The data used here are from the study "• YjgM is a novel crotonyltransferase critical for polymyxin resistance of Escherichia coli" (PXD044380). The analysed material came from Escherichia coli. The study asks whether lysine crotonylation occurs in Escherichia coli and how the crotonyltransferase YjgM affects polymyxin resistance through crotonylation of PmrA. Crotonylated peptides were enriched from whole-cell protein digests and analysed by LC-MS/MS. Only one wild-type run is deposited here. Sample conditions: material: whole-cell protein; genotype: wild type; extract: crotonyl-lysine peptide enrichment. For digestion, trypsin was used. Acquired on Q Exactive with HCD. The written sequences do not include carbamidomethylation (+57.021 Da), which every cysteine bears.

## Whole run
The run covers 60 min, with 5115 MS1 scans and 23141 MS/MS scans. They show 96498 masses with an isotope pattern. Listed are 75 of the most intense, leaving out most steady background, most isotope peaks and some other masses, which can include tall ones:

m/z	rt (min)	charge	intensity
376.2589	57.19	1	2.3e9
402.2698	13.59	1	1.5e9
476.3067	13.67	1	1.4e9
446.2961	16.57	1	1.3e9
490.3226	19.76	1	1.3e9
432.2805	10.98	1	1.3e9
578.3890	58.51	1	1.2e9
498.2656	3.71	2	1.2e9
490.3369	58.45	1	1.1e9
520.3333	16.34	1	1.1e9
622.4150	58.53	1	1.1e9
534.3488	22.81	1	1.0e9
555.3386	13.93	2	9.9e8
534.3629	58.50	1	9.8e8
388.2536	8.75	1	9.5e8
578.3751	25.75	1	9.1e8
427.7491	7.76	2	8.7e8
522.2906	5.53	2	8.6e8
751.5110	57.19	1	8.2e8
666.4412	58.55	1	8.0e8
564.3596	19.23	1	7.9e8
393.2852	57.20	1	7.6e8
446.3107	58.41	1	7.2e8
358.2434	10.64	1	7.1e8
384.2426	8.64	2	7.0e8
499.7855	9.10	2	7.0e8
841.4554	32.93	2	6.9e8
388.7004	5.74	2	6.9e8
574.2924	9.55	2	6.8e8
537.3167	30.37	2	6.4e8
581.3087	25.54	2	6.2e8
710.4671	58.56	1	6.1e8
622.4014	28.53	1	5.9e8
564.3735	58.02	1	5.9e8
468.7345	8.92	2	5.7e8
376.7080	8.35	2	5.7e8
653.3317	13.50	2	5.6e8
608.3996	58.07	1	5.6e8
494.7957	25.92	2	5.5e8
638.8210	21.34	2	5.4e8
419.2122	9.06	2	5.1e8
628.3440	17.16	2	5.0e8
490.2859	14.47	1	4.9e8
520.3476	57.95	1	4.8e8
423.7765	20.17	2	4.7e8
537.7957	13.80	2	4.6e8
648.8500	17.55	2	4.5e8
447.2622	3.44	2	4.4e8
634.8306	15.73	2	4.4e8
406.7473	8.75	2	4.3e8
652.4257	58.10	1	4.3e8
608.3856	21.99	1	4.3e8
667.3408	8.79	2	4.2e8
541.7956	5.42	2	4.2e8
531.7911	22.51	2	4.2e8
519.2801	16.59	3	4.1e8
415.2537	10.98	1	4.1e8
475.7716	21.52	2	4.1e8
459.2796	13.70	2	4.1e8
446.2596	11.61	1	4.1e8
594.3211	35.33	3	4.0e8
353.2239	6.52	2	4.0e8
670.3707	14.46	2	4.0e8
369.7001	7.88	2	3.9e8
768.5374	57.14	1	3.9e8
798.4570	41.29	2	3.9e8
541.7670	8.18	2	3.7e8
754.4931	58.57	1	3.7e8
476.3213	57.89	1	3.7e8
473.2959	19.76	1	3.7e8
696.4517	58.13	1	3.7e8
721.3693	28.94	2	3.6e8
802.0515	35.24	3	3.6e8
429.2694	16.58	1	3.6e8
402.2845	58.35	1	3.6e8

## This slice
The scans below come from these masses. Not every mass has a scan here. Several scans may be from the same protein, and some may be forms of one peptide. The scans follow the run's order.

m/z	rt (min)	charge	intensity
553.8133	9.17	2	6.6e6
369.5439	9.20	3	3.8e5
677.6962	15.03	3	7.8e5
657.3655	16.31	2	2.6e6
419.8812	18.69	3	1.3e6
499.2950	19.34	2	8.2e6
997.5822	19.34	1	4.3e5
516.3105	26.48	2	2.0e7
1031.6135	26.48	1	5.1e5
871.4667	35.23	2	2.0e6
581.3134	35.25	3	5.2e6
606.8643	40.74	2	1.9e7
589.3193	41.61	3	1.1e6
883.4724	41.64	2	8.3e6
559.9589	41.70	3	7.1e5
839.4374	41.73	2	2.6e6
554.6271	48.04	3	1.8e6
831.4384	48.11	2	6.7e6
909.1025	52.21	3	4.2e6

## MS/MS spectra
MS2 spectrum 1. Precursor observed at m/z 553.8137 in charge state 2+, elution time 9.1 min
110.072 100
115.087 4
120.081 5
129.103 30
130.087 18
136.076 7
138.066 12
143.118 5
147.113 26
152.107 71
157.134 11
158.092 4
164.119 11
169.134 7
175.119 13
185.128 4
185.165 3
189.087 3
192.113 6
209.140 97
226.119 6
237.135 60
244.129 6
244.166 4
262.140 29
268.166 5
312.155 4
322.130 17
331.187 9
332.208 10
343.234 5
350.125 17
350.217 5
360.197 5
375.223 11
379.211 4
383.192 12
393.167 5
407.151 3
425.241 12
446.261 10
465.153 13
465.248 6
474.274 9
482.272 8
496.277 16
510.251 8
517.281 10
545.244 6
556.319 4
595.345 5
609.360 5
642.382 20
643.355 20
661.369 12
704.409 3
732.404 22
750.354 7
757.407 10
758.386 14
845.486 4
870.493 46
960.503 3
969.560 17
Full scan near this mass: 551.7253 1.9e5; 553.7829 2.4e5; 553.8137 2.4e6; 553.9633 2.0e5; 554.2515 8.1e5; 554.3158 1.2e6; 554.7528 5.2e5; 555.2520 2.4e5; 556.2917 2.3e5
Putative IDs:
- HVIDK(+68.03)AIDK | 99%
From: Probable transcriptional regulatory protein YeeN (yeeN, Q8X8V5)
Fragment assignments: immonium H (110.07) | a2 (209.14) | b2 (237.14) | y7 (870.49) | y1-H2O (129.10) | y2 (262.14) | y1 (147.11) | b6 (732.40) | y5 (642.38) | b5-H2O (643.36) | y1-NH3 (130.09) | y8 (969.56) | IDK(+68.03)A internal (496.28) | DK(+68.03)A internal (383.19) | b5 (661.37) | IDK(+68.03) internal (425.24) | y3 (375.22) | AI-CO internal (157.13) | y6 (757.41) | y4 (446.26) | b3-H2O (332.21) | b5++ (331.19) | y2-H2O (244.13) | b4 (465.25) | b3 (350.22) | K(+68.03)A internal (268.17) | DK(+68.03) internal (312.16) | AI internal (185.13) | y6++ (379.21) | b7 (845.49) | a6 (704.41)

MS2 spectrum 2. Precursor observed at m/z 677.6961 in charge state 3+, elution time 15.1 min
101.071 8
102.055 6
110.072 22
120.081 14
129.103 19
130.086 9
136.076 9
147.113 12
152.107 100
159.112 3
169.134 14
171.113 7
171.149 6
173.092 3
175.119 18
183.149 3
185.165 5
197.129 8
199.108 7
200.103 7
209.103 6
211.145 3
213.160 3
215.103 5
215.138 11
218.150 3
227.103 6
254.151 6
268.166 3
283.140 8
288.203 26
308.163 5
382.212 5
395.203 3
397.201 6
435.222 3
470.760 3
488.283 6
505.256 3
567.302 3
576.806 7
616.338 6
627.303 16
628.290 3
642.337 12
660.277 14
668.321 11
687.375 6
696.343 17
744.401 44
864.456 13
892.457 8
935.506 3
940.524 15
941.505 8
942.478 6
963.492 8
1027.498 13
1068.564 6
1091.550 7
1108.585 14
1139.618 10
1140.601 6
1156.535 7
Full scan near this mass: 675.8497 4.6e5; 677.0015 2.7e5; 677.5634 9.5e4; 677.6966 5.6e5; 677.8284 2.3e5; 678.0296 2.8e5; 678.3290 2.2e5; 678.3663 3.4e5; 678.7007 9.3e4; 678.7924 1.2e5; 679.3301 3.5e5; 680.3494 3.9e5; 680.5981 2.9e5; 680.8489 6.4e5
Putative IDs:
- GRPGQAEPVAQK(+68.03)GAQALER | 99%
From: HTH-type transcriptional repressor AllR (allR, P0ACN6)
Fragment assignments: y7 (744.40) | y1 (175.12) | b7 (696.34) | y8 (940.52) | b17++ (864.46) | y10 (1139.62) | immonium Q (101.07) | PGQ internal (283.14) | b9 (892.46) | b10 (963.49) | b11 (1091.55) | y6 (687.38) | b8++ (397.20) | y4 (488.28) | y5 (616.34) | y9 (1068.56) | immonium E (102.06) | a10 (935.51) | PVA internal (268.17) | b6 (567.30) | y8++ (470.76)

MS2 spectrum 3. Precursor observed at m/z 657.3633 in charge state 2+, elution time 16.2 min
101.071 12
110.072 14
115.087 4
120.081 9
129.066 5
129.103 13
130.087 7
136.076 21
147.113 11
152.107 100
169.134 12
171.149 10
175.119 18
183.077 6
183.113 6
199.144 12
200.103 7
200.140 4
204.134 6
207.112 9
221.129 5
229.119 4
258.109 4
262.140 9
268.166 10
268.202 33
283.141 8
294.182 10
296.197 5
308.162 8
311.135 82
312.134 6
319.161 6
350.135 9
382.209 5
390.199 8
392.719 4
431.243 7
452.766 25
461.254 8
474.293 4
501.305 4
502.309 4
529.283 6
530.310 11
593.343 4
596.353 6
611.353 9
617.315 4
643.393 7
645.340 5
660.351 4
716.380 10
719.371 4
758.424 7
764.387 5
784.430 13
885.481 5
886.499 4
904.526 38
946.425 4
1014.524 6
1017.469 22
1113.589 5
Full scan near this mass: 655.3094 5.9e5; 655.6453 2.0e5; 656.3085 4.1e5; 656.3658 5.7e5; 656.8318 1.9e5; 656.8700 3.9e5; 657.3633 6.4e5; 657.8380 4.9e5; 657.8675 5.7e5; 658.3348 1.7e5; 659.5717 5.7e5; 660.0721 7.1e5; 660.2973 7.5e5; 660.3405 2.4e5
Putative IDs:
- (-17.03)-QAQVPK(+68.03)HVIDK | 99%
From: Probable transcriptional regulatory protein YeeN (yeeN, Q8X8V5)
Fragment assignments: b3 (311.14) | y7 (904.53) | y7++ (452.77) | immonium H (110.07) | y1-H2O (129.10) | immonium Q (101.07) | y1 (147.11) | VPK(+68.03)H internal (530.31) | y2 (262.14) | y5 (611.35) | b8-H2O++ (461.25) | a3 (283.14) | PK(+68.03)HVI internal (643.39) | y1-NH3 (130.09) | PK(+68.03)H internal (431.24) | PK(+68.03)HVID internal (758.42) | b2 (183.08) | y4 (474.29) | y5-H2O (593.34)

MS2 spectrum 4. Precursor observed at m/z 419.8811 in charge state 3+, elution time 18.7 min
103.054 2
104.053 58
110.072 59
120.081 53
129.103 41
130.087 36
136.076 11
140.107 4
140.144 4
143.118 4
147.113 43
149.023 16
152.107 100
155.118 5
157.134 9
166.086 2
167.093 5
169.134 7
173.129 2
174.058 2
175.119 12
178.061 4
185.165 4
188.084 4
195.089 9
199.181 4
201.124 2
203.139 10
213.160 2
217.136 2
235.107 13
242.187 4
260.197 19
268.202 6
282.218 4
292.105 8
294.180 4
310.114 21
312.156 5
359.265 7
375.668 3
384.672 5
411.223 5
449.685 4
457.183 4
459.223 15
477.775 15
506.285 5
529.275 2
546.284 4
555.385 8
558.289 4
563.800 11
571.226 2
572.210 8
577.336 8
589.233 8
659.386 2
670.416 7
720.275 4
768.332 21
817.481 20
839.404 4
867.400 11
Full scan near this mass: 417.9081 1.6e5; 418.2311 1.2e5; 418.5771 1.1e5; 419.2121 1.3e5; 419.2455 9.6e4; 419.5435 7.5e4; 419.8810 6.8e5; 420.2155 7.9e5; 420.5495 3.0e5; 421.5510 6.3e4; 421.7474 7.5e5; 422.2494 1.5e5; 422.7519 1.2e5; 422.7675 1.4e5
Putative IDs:
- MDGHFDK(+68.03)VLK | 99%
From: Hydrogen peroxide-inducible genes activator (oxyR, P0ACQ6)
Fragment assignments: immonium H (110.07) | immonium M (104.05) | immonium F (120.08) | y1 (147.11) | y1-H2O (129.10) | y1-NH3 (130.09) | DGH internal (310.11) | y6 (817.48) | y2 (260.20) | y7++ (477.78) | FDK(+68.03) internal (459.22) | y9++ (563.80) | GH internal (195.09) | y4 (555.39) | y3 (359.27) | y5 (670.42) | y8++ (506.29) | DK(+68.03) internal (312.16) | DK(+68.03)V internal (411.22) | GH-CO internal (167.09) | y2-H2O (242.19) | VL-CO internal (185.17) | FDK(+68.03)V internal (558.29) | DGHF internal (457.18) | VL internal (213.16)

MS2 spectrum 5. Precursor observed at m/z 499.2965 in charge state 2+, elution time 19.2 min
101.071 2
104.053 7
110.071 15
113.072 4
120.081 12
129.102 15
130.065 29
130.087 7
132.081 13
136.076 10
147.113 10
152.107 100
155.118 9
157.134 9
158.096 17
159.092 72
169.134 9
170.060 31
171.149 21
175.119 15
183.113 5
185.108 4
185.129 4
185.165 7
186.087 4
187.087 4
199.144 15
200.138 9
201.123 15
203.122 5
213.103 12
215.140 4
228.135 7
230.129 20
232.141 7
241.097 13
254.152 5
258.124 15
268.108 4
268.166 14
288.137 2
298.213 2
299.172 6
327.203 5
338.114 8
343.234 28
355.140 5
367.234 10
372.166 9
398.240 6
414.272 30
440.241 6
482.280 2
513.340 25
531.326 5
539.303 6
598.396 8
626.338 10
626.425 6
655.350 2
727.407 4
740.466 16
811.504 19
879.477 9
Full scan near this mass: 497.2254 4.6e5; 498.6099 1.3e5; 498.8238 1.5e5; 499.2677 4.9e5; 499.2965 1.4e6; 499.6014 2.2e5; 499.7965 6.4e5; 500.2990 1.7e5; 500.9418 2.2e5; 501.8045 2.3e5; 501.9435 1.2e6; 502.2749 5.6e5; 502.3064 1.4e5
Putative IDs:
- WANIVAK(+68.03)K | 99%
From: Probable transcriptional regulatory protein YeeN (yeeN, Q8X8V5)
Fragment assignments: immonium W (159.09) | y3 (414.27) | y2 (343.23) | y4 (513.34) | a2 (230.13) | y7 (811.50) | y6 (740.47) | b2 (258.12) | y1-H2O (129.10) | y1 (147.11) | VAK(+68.03) internal (367.23) | b3 (372.17) | y1-NH3 (130.09) | y5 (626.43) | ANI internal (299.17) | ANIV internal (398.24) | b3-NH3 (355.14) | NIV internal (327.20) | b6 (655.35)

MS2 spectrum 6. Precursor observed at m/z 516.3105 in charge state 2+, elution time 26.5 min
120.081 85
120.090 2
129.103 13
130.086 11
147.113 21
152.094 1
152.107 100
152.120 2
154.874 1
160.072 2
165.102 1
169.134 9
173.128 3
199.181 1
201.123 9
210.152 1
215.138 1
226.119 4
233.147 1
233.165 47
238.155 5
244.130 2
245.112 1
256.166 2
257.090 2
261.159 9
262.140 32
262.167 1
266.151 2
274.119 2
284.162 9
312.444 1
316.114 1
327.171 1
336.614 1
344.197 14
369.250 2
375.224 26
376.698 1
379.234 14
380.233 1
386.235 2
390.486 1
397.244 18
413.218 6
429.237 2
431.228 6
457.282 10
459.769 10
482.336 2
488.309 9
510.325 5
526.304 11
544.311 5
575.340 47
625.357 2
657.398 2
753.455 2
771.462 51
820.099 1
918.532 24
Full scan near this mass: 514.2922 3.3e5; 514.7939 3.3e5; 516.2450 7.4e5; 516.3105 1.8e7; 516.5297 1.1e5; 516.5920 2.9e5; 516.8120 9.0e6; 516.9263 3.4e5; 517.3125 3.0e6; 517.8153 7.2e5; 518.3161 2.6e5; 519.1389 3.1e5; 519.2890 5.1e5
Putative IDs:
- LFK(+68.03)SIIDK | 99%
From: Bacterial non-heme ferritin (ftnA, P0A9A0)
Fragment assignments: immonium F (120.08) | y6 (771.46) | a2 (233.17) | y5 (575.34) | y2 (262.14) | y3 (375.22) | y7 (918.53) | y1 (147.11) | K(+68.03)SI internal (397.24) | K(+68.03)SI-H2O internal (379.23) | FK(+68.03) internal (344.20) | y1-H2O (129.10) | y1-NH3 (130.09) | b4-H2O (526.30) | y7++ (459.77) | b3 (457.28) | SI internal (201.12) | y4 (488.31) | K(+68.03)S internal (284.16) | b2 (261.16) | FK(+68.03)S internal (431.23) | FK(+68.03)S-H2O internal (413.22) | b4 (544.31) | SI-CO internal (173.13) | y2-H2O (244.13) | y6++ (386.24) | K(+68.03)S-H2O internal (266.15) | b6-NH3 (753.46) | K(+68.03)S-CO internal (256.17) | SIID internal (429.24) | b5 (657.40) | y2-NH3 (245.11)

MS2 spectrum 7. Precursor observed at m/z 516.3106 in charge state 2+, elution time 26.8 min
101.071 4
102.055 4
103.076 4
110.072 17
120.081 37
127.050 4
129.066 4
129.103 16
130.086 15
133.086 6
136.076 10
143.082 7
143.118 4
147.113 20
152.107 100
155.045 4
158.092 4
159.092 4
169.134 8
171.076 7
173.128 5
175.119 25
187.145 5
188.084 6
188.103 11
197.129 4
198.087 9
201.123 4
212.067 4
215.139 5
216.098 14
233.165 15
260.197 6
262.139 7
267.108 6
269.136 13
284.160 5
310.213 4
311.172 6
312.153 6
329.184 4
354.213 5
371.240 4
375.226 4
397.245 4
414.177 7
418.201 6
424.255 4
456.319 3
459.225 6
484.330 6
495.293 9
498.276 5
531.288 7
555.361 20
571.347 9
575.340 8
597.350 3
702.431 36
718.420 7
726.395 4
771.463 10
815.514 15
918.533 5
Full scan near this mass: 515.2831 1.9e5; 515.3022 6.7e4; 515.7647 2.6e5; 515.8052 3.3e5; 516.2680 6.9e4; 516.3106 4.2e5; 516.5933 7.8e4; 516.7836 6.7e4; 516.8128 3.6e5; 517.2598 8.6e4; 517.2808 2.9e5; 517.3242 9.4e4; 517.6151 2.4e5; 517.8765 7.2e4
The same precursor as scan 6 and at about the same time. Recurring here: scan 6's y1, y2, y3, y5, y6 and y7.
Putative IDs:
- LFK(+68.03)SIIDK | 99%
From: Bacterial non-heme ferritin (ftnA, P0A9A0)
Fragment assignments: immonium F (120.08) | y1 (147.11) | y1-H2O (129.10) | a2 (233.17) | y1-NH3 (130.09) | y6 (771.46) | y5 (575.34) | y2 (262.14) | y7 (918.53) | y3 (375.23)

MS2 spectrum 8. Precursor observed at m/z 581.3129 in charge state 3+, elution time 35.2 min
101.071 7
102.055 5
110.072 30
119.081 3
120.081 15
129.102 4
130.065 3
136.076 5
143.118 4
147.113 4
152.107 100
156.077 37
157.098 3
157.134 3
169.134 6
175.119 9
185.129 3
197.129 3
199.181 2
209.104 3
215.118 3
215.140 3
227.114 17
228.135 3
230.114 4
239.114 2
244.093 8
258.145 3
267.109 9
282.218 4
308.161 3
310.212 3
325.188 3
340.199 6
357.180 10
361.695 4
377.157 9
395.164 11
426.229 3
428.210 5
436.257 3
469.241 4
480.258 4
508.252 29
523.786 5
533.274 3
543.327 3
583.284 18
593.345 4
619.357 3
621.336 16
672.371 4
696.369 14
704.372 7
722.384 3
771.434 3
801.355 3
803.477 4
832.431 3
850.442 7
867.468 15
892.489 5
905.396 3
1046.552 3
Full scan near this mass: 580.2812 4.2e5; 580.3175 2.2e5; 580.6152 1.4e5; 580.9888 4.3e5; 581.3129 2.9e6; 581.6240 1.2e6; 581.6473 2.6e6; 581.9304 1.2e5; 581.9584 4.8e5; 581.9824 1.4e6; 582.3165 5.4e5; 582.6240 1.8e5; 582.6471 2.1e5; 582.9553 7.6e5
Putative IDs:
- HEQLITQK(+68.03)INELAH | 90%
From: Bacterial non-heme ferritin (ftnA, P0A9A0)
Fragment assignments: y1 (156.08) | immonium H (110.07) | b4 (508.25) | y5 (583.28) | y2 (227.11) | b5 (621.34) | y6 (696.37) | b3 (395.16) | INE internal (357.18) | b2 (267.11) | b3-H2O (377.16) | NE internal (244.09) | b7 (850.44) | immonium Q (101.07) | b6-H2O (704.37) | y3 (340.20) | immonium E (102.06) | b8++ (523.79) | y7 (892.49) | a4 (480.26) | y4 (469.24) | K(+68.03)I-CO internal (282.22) | TQ internal (230.11) | b6++ (361.70) | a5 (593.35) | LA internal (185.13) | b6 (722.38) | QK(+68.03) internal (325.19) | y2-H2O (209.10) | LA-CO internal (157.13) | IN internal (228.14) | IT-H2O internal (197.13) | b7-H2O (832.43) | K(+68.03)I internal (310.21) | IT internal (215.14) | a2 (239.11)

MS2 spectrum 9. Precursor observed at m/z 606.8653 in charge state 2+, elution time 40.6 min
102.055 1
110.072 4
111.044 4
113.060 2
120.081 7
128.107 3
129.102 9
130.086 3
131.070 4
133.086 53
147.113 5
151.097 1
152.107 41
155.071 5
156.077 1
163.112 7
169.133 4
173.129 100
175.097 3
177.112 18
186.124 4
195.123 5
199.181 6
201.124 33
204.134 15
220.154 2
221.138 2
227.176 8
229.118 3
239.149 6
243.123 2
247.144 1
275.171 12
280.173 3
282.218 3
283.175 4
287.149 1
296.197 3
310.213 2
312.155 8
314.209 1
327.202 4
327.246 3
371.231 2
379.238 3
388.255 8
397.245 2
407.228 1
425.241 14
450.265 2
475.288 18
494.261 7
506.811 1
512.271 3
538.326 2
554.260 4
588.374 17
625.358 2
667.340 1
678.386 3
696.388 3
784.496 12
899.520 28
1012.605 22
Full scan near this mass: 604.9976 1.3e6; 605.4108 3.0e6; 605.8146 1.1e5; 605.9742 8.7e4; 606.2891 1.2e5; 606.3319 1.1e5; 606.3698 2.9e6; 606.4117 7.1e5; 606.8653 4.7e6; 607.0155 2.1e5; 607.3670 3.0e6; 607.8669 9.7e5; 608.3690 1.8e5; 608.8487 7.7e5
Putative IDs:
- SIIDK(+68.03)LSLAGK | 99%
From: Bacterial non-heme ferritin (ftnA, P0A9A0)
Fragment assignments: a2 (173.13) | b2 (201.12) | y8 (899.52) | y9 (1012.61) | y5 (475.29) | y6 (588.37) | y2 (204.13) | IDK(+68.03) internal (425.24) | y3 (275.17) | y7 (784.50) | y1-H2O (129.10) | DK(+68.03) internal (312.16) | y4 (388.26) | II internal (227.18) | II-CO internal (199.18) | y1 (147.11) | y2-H2O (186.12) | y1-NH3 (130.09) | DK(+68.03)LS internal (512.27) | b3-H2O (296.20) | ID internal (229.12) | K(+68.03)L-CO internal (282.22) | IIDK(+68.03) internal (538.33) | y4-NH3 (371.23) | b5 (625.36) | K(+68.03)LS internal (397.25) | K(+68.03)L internal (310.21) | y8++ (450.27) | b3 (314.21) | y9++ (506.81)

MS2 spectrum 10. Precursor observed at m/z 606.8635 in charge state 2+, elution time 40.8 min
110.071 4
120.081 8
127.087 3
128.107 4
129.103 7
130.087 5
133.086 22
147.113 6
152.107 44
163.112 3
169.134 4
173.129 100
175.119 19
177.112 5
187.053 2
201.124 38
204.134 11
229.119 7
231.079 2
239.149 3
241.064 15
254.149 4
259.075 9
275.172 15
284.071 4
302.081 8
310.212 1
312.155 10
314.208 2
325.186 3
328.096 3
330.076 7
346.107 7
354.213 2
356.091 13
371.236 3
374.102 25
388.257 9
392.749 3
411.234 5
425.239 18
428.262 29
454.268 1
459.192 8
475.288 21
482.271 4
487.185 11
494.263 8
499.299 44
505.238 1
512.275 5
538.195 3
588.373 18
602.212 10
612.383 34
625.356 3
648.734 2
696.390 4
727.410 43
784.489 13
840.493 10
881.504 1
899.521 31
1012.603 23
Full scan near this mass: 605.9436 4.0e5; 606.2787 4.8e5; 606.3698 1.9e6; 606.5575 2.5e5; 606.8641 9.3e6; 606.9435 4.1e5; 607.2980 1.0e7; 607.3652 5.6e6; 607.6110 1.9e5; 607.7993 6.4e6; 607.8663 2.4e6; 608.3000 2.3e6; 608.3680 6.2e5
The same precursor as scan 9 and at about the same time. The peaks in common include that scan's y2, y3, y4, y5, y6, y7, y8 and y9.
Putative IDs:
- SIIDK(+68.03)LSLAGK | 99%
From: Bacterial non-heme ferritin (ftnA, P0A9A0)
Fragment assignments: a2 (173.13) | b2 (201.12) | y8 (899.52) | y9 (1012.60) | y5 (475.29) | IDK(+68.03) internal (425.24) | y6 (588.37) | y3 (275.17) | y7 (784.49) | y2 (204.13) | y4 (388.26) | y1-H2O (129.10) | y1 (147.11) | y1-NH3 (130.09) | DK(+68.03)LS internal (512.28) | y7++ (392.75) | b5 (625.36) | b3 (314.21) | y8-H2O (881.50)

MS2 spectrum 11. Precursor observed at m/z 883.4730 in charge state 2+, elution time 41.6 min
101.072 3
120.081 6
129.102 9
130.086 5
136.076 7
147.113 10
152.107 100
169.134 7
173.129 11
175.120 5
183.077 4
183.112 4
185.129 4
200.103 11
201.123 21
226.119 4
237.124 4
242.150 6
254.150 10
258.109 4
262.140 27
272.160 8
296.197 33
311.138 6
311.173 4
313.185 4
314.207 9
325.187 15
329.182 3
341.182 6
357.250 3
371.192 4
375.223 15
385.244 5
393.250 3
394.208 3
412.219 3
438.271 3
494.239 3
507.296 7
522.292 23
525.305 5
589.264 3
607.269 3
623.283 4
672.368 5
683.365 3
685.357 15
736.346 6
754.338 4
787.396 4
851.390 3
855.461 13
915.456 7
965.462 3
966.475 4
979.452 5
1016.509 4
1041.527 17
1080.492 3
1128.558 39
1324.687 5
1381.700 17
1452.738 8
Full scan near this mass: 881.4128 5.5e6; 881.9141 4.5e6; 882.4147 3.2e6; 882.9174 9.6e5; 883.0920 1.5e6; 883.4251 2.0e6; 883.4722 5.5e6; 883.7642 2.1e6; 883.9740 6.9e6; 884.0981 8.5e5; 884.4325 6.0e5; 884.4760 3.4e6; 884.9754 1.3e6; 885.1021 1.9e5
Putative IDs:
- LSLAGK(+68.03)SGEGLYFIDK | 99%
From: Bacterial non-heme ferritin (ftnA, P0A9A0)
Fragment assignments: y10 (1128.56) | b3-H2O (296.20) | y2 (262.14) | y4 (522.29) | b2 (201.12) | y12 (1381.70) | y9 (1041.53) | AGK(+68.03) internal (325.19) | y3 (375.22) | y5 (685.36) | y7 (855.46) | a2 (173.13) | y1 (147.11) | GK(+68.03) internal (254.15) | y1-H2O (129.10) | b3 (314.21) | y13 (1452.74) | SLA internal (272.16) | immonium Y (136.08) | immonium F (120.08) | GK(+68.03)S internal (341.18) | YF internal (311.14) | LAG internal (242.15) | y11 (1324.69) | y1-NH3 (130.09) | b4 (385.24) | b2-H2O (183.11) | LA internal (185.13) | SLAG internal (329.18) | LAGK(+68.03) internal (438.27) | a4 (357.25) | AGK(+68.03)S internal (412.22)

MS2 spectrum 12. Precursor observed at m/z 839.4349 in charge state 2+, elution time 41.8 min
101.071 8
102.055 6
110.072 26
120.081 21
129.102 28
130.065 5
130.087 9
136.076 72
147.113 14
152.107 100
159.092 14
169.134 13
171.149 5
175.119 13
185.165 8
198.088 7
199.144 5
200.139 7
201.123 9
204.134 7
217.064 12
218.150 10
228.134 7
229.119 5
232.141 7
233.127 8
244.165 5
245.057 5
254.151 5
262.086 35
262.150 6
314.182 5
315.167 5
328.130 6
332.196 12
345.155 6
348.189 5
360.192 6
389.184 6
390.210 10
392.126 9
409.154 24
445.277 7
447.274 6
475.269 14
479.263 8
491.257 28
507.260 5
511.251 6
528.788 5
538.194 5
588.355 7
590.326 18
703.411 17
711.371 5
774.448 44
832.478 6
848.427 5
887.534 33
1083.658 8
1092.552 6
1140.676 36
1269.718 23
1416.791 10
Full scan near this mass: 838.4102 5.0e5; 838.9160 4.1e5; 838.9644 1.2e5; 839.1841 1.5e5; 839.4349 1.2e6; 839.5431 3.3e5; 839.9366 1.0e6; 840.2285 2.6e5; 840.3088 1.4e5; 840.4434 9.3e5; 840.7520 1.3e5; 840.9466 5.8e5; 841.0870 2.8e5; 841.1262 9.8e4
Putative IDs:
- M(+15.99)NFEGK(+68.03)IALVTGASR | 99%
From: 3-oxoacyl-[acyl-carrier-protein] reductase FabG (fabG, P0AEK2)
Fragment assignments: y8 (774.45) | y11 (1140.68) | b2 (262.09) | y9 (887.53) | y5 (491.26) | b3 (409.15) | y12 (1269.72) | immonium F (120.08) | y6 (590.33) | y7 (703.41) | y1 (175.12) | y4 (390.21) | y13 (1416.79) | b3-NH3 (392.13) | y10 (1083.66) | b2-CH4SO (198.09) | y2 (262.15) | immonium E (102.06) | b3-CH4SO (345.16) | b2-NH3 (245.06) | b4 (538.19)

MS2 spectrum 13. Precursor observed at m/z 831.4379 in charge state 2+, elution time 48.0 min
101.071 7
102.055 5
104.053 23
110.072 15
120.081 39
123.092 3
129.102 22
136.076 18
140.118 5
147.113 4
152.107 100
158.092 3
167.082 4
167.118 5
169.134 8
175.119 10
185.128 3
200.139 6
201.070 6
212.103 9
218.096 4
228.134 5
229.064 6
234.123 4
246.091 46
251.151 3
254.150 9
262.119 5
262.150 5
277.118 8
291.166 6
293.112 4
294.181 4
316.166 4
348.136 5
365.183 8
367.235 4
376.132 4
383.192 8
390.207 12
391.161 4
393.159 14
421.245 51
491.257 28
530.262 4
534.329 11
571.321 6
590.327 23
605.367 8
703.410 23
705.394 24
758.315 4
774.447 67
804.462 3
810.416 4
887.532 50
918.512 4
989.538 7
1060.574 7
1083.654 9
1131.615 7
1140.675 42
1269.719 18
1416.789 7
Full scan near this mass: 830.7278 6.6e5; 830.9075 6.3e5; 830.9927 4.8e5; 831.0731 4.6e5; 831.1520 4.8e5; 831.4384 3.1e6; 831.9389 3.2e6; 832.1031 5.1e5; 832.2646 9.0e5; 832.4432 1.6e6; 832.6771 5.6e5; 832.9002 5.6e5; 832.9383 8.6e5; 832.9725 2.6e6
Compared with scan 12, the neutral mass is about 15.99 Da lighter. The peaks in common include that scan's y6, y7, y8, y9, y10, y11, y12 and y13. Shifted by that mass: scan 12's b2 to 246.09, b3 to 393.16.
Putative IDs:
- MNFEGK(+68.03)IALVTGASR | 99%
From: 3-oxoacyl-[acyl-carrier-protein] reductase FabG (fabG, P0AEK2)
Fragment assignments: y8 (774.45) | y9 (887.53) | b2 (246.09) | y11 (1140.68) | immonium F (120.08) | y5 (491.26) | immonium M (104.05) | y7 (703.41) | y6 (590.33) | y12 (1269.72) | b3 (393.16) | y4 (390.21) | y1 (175.12) | GK(+68.03) internal (254.15) | y10 (1083.65) | EGK(+68.03) internal (383.19) | FE internal (277.12) | EGK(+68.03)-H2O internal (365.18) | y13 (1416.79) | b2-NH3 (229.06) | immonium E (102.06) | y2 (262.15) | NF internal (262.12) | NF-CO internal (234.12) | FEGK(+68.03) internal (530.26) | y3-NH3 (316.17) | b3-NH3 (376.13) | a2 (218.10) | NFE internal (391.16) | GK(+68.03)I internal (367.24) | b6-NH3 (758.32) | IA internal (185.13) | y1-NH3 (158.09)

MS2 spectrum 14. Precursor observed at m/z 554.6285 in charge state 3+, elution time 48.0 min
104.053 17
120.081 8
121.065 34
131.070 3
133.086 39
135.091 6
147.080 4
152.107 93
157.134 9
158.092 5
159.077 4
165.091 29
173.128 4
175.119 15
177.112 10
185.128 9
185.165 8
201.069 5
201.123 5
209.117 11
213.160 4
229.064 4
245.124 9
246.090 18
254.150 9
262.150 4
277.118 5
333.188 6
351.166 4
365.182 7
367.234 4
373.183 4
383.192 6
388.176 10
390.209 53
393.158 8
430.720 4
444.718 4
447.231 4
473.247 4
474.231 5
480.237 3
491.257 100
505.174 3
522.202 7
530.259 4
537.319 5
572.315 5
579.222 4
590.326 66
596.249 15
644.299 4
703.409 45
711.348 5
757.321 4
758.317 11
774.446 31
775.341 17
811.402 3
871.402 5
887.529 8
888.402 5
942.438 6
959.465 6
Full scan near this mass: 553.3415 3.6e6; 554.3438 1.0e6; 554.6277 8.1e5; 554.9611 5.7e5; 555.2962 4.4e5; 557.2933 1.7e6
Same neutral mass as scan 13, in a different charge state and at about the same time. Shared peaks include scan 13's y1, y2, y4, y5, y6, y7, y8 and y9.
Putative IDs:
- MNFEGK(+68.03)IALVTGASR | 99%
From: 3-oxoacyl-[acyl-carrier-protein] reductase FabG (fabG, P0AEK2)
Fragment assignments: y5 (491.26) | y6 (590.33) | y4 (390.21) | y7 (703.41) | y8 (774.45) | b2 (246.09) | b6 (775.34) | immonium M (104.05) | y1 (175.12) | b6-NH3 (758.32) | b6++ (388.18) | GK(+68.03) internal (254.15) | IA internal (185.13) | y2-NH3 (245.12) | IA-CO internal (157.13) | LV-CO internal (185.17) | immonium F (120.08) | b3 (393.16) | y9 (887.53) | EGK(+68.03)-H2O internal (365.18) | b4 (522.20) | y3 (333.19) | EGK(+68.03) internal (383.19) | b8-NH3 (942.44) | b8 (959.47) | b7-NH3 (871.40) | FE internal (277.12) | y1-NH3 (158.09) | y6-H2O (572.32) | y5-NH3 (474.23) | VT internal (201.12) | b7++ (444.72) | b2-NH3 (229.06) | TG internal (159.08) | VT-CO internal (173.13) | b5 (579.22) | y5-H2O (473.25) | y2 (262.15) | LV internal (213.16) | FEGK(+68.03) internal (530.26) | GK(+68.03)I internal (367.23) | y4-NH3 (373.18) | b4-NH3 (505.17) | b8++ (480.24)

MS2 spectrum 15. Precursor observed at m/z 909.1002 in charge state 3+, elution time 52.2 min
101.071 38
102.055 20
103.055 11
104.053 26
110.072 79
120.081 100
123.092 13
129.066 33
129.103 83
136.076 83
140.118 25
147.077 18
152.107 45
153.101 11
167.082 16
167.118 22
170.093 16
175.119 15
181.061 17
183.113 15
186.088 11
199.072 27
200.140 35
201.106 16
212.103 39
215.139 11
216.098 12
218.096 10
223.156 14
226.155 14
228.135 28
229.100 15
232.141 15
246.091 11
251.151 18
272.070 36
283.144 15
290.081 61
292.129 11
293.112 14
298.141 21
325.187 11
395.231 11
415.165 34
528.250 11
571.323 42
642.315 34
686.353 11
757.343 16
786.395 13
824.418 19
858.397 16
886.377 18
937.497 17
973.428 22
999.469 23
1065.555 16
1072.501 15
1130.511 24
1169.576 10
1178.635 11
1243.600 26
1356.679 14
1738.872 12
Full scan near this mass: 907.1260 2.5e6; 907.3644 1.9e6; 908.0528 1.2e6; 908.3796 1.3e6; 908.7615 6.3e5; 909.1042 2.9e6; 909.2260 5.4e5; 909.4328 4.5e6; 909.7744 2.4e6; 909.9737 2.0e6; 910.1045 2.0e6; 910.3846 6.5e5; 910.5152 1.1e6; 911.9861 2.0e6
Putative IDs:
- ECVPMADLAGEK(+68.03)LLMLEDGHCLR | 90%
From: Hydrogen peroxide-inducible genes activator (oxyR, P0ACQ6)
Fragment assignments: immonium H (110.07) | b2 (290.08) | b2-H2O (272.07) | y5 (642.32) | PMAD internal (415.17) | immonium M (104.05) | y10 (1243.60) | y9 (1130.51) | y8 (999.47) | a1 (102.06) | y7 (886.38) | y6 (757.34) | y1 (175.12) | y11 (1356.68) | y14 (1738.87) | PMADL internal (528.25)

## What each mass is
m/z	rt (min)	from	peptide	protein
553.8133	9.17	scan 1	HVIDK(+68.03)AIDK	yeeN
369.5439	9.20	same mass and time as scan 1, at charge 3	HVIDK(+68.03)AIDK	yeeN
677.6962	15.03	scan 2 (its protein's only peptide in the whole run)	GRPGQAEPVAQK(+68.03)GAQALER	allR (rests on one peptide)
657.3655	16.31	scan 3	(-17.03)-QAQVPK(+68.03)HVIDK	yeeN
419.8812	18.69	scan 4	MDGHFDK(+68.03)VLK	oxyR
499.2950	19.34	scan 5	WANIVAK(+68.03)K	yeeN
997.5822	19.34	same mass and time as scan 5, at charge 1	WANIVAK(+68.03)K	yeeN
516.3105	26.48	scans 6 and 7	LFK(+68.03)SIIDK	ftnA
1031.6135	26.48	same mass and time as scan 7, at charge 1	LFK(+68.03)SIIDK	ftnA
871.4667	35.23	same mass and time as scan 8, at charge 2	HEQLITQK(+68.03)INELAH	ftnA
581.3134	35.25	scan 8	HEQLITQK(+68.03)INELAH	ftnA
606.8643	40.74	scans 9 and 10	SIIDK(+68.03)LSLAGK	ftnA
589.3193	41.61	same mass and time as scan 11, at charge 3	LSLAGK(+68.03)SGEGLYFIDK	ftnA
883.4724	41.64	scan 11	LSLAGK(+68.03)SGEGLYFIDK	ftnA
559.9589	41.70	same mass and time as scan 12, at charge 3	M(+15.99)NFEGK(+68.03)IALVTGASR	fabG
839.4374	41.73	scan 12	M(+15.99)NFEGK(+68.03)IALVTGASR	fabG
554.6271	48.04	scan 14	MNFEGK(+68.03)IALVTGASR	fabG
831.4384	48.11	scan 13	MNFEGK(+68.03)IALVTGASR	fabG
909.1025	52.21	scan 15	ECVPMADLAGEK(+68.03)LLMLEDGHCLR	oxyR

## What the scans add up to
- Scans 1, 3 and 5: 3 peptides of Probable transcriptional regulatory protein YeeN (yeeN, Q8X8V5). These scans cover residues 5-12 and 56-70 of its 238 residues.
- Scans 4 and 15: 2 peptides of Hydrogen peroxide-inducible genes activator (oxyR, P0ACQ6). These scans cover residues 179-201 and 293-302 of its 305 residues.
- Scans 6, 7, 8, 9, 10 and 11: 4 peptides of Bacterial non-heme ferritin (ftnA, P0A9A0). These scans cover residues 93-106 and 133-156 of its 165 residues.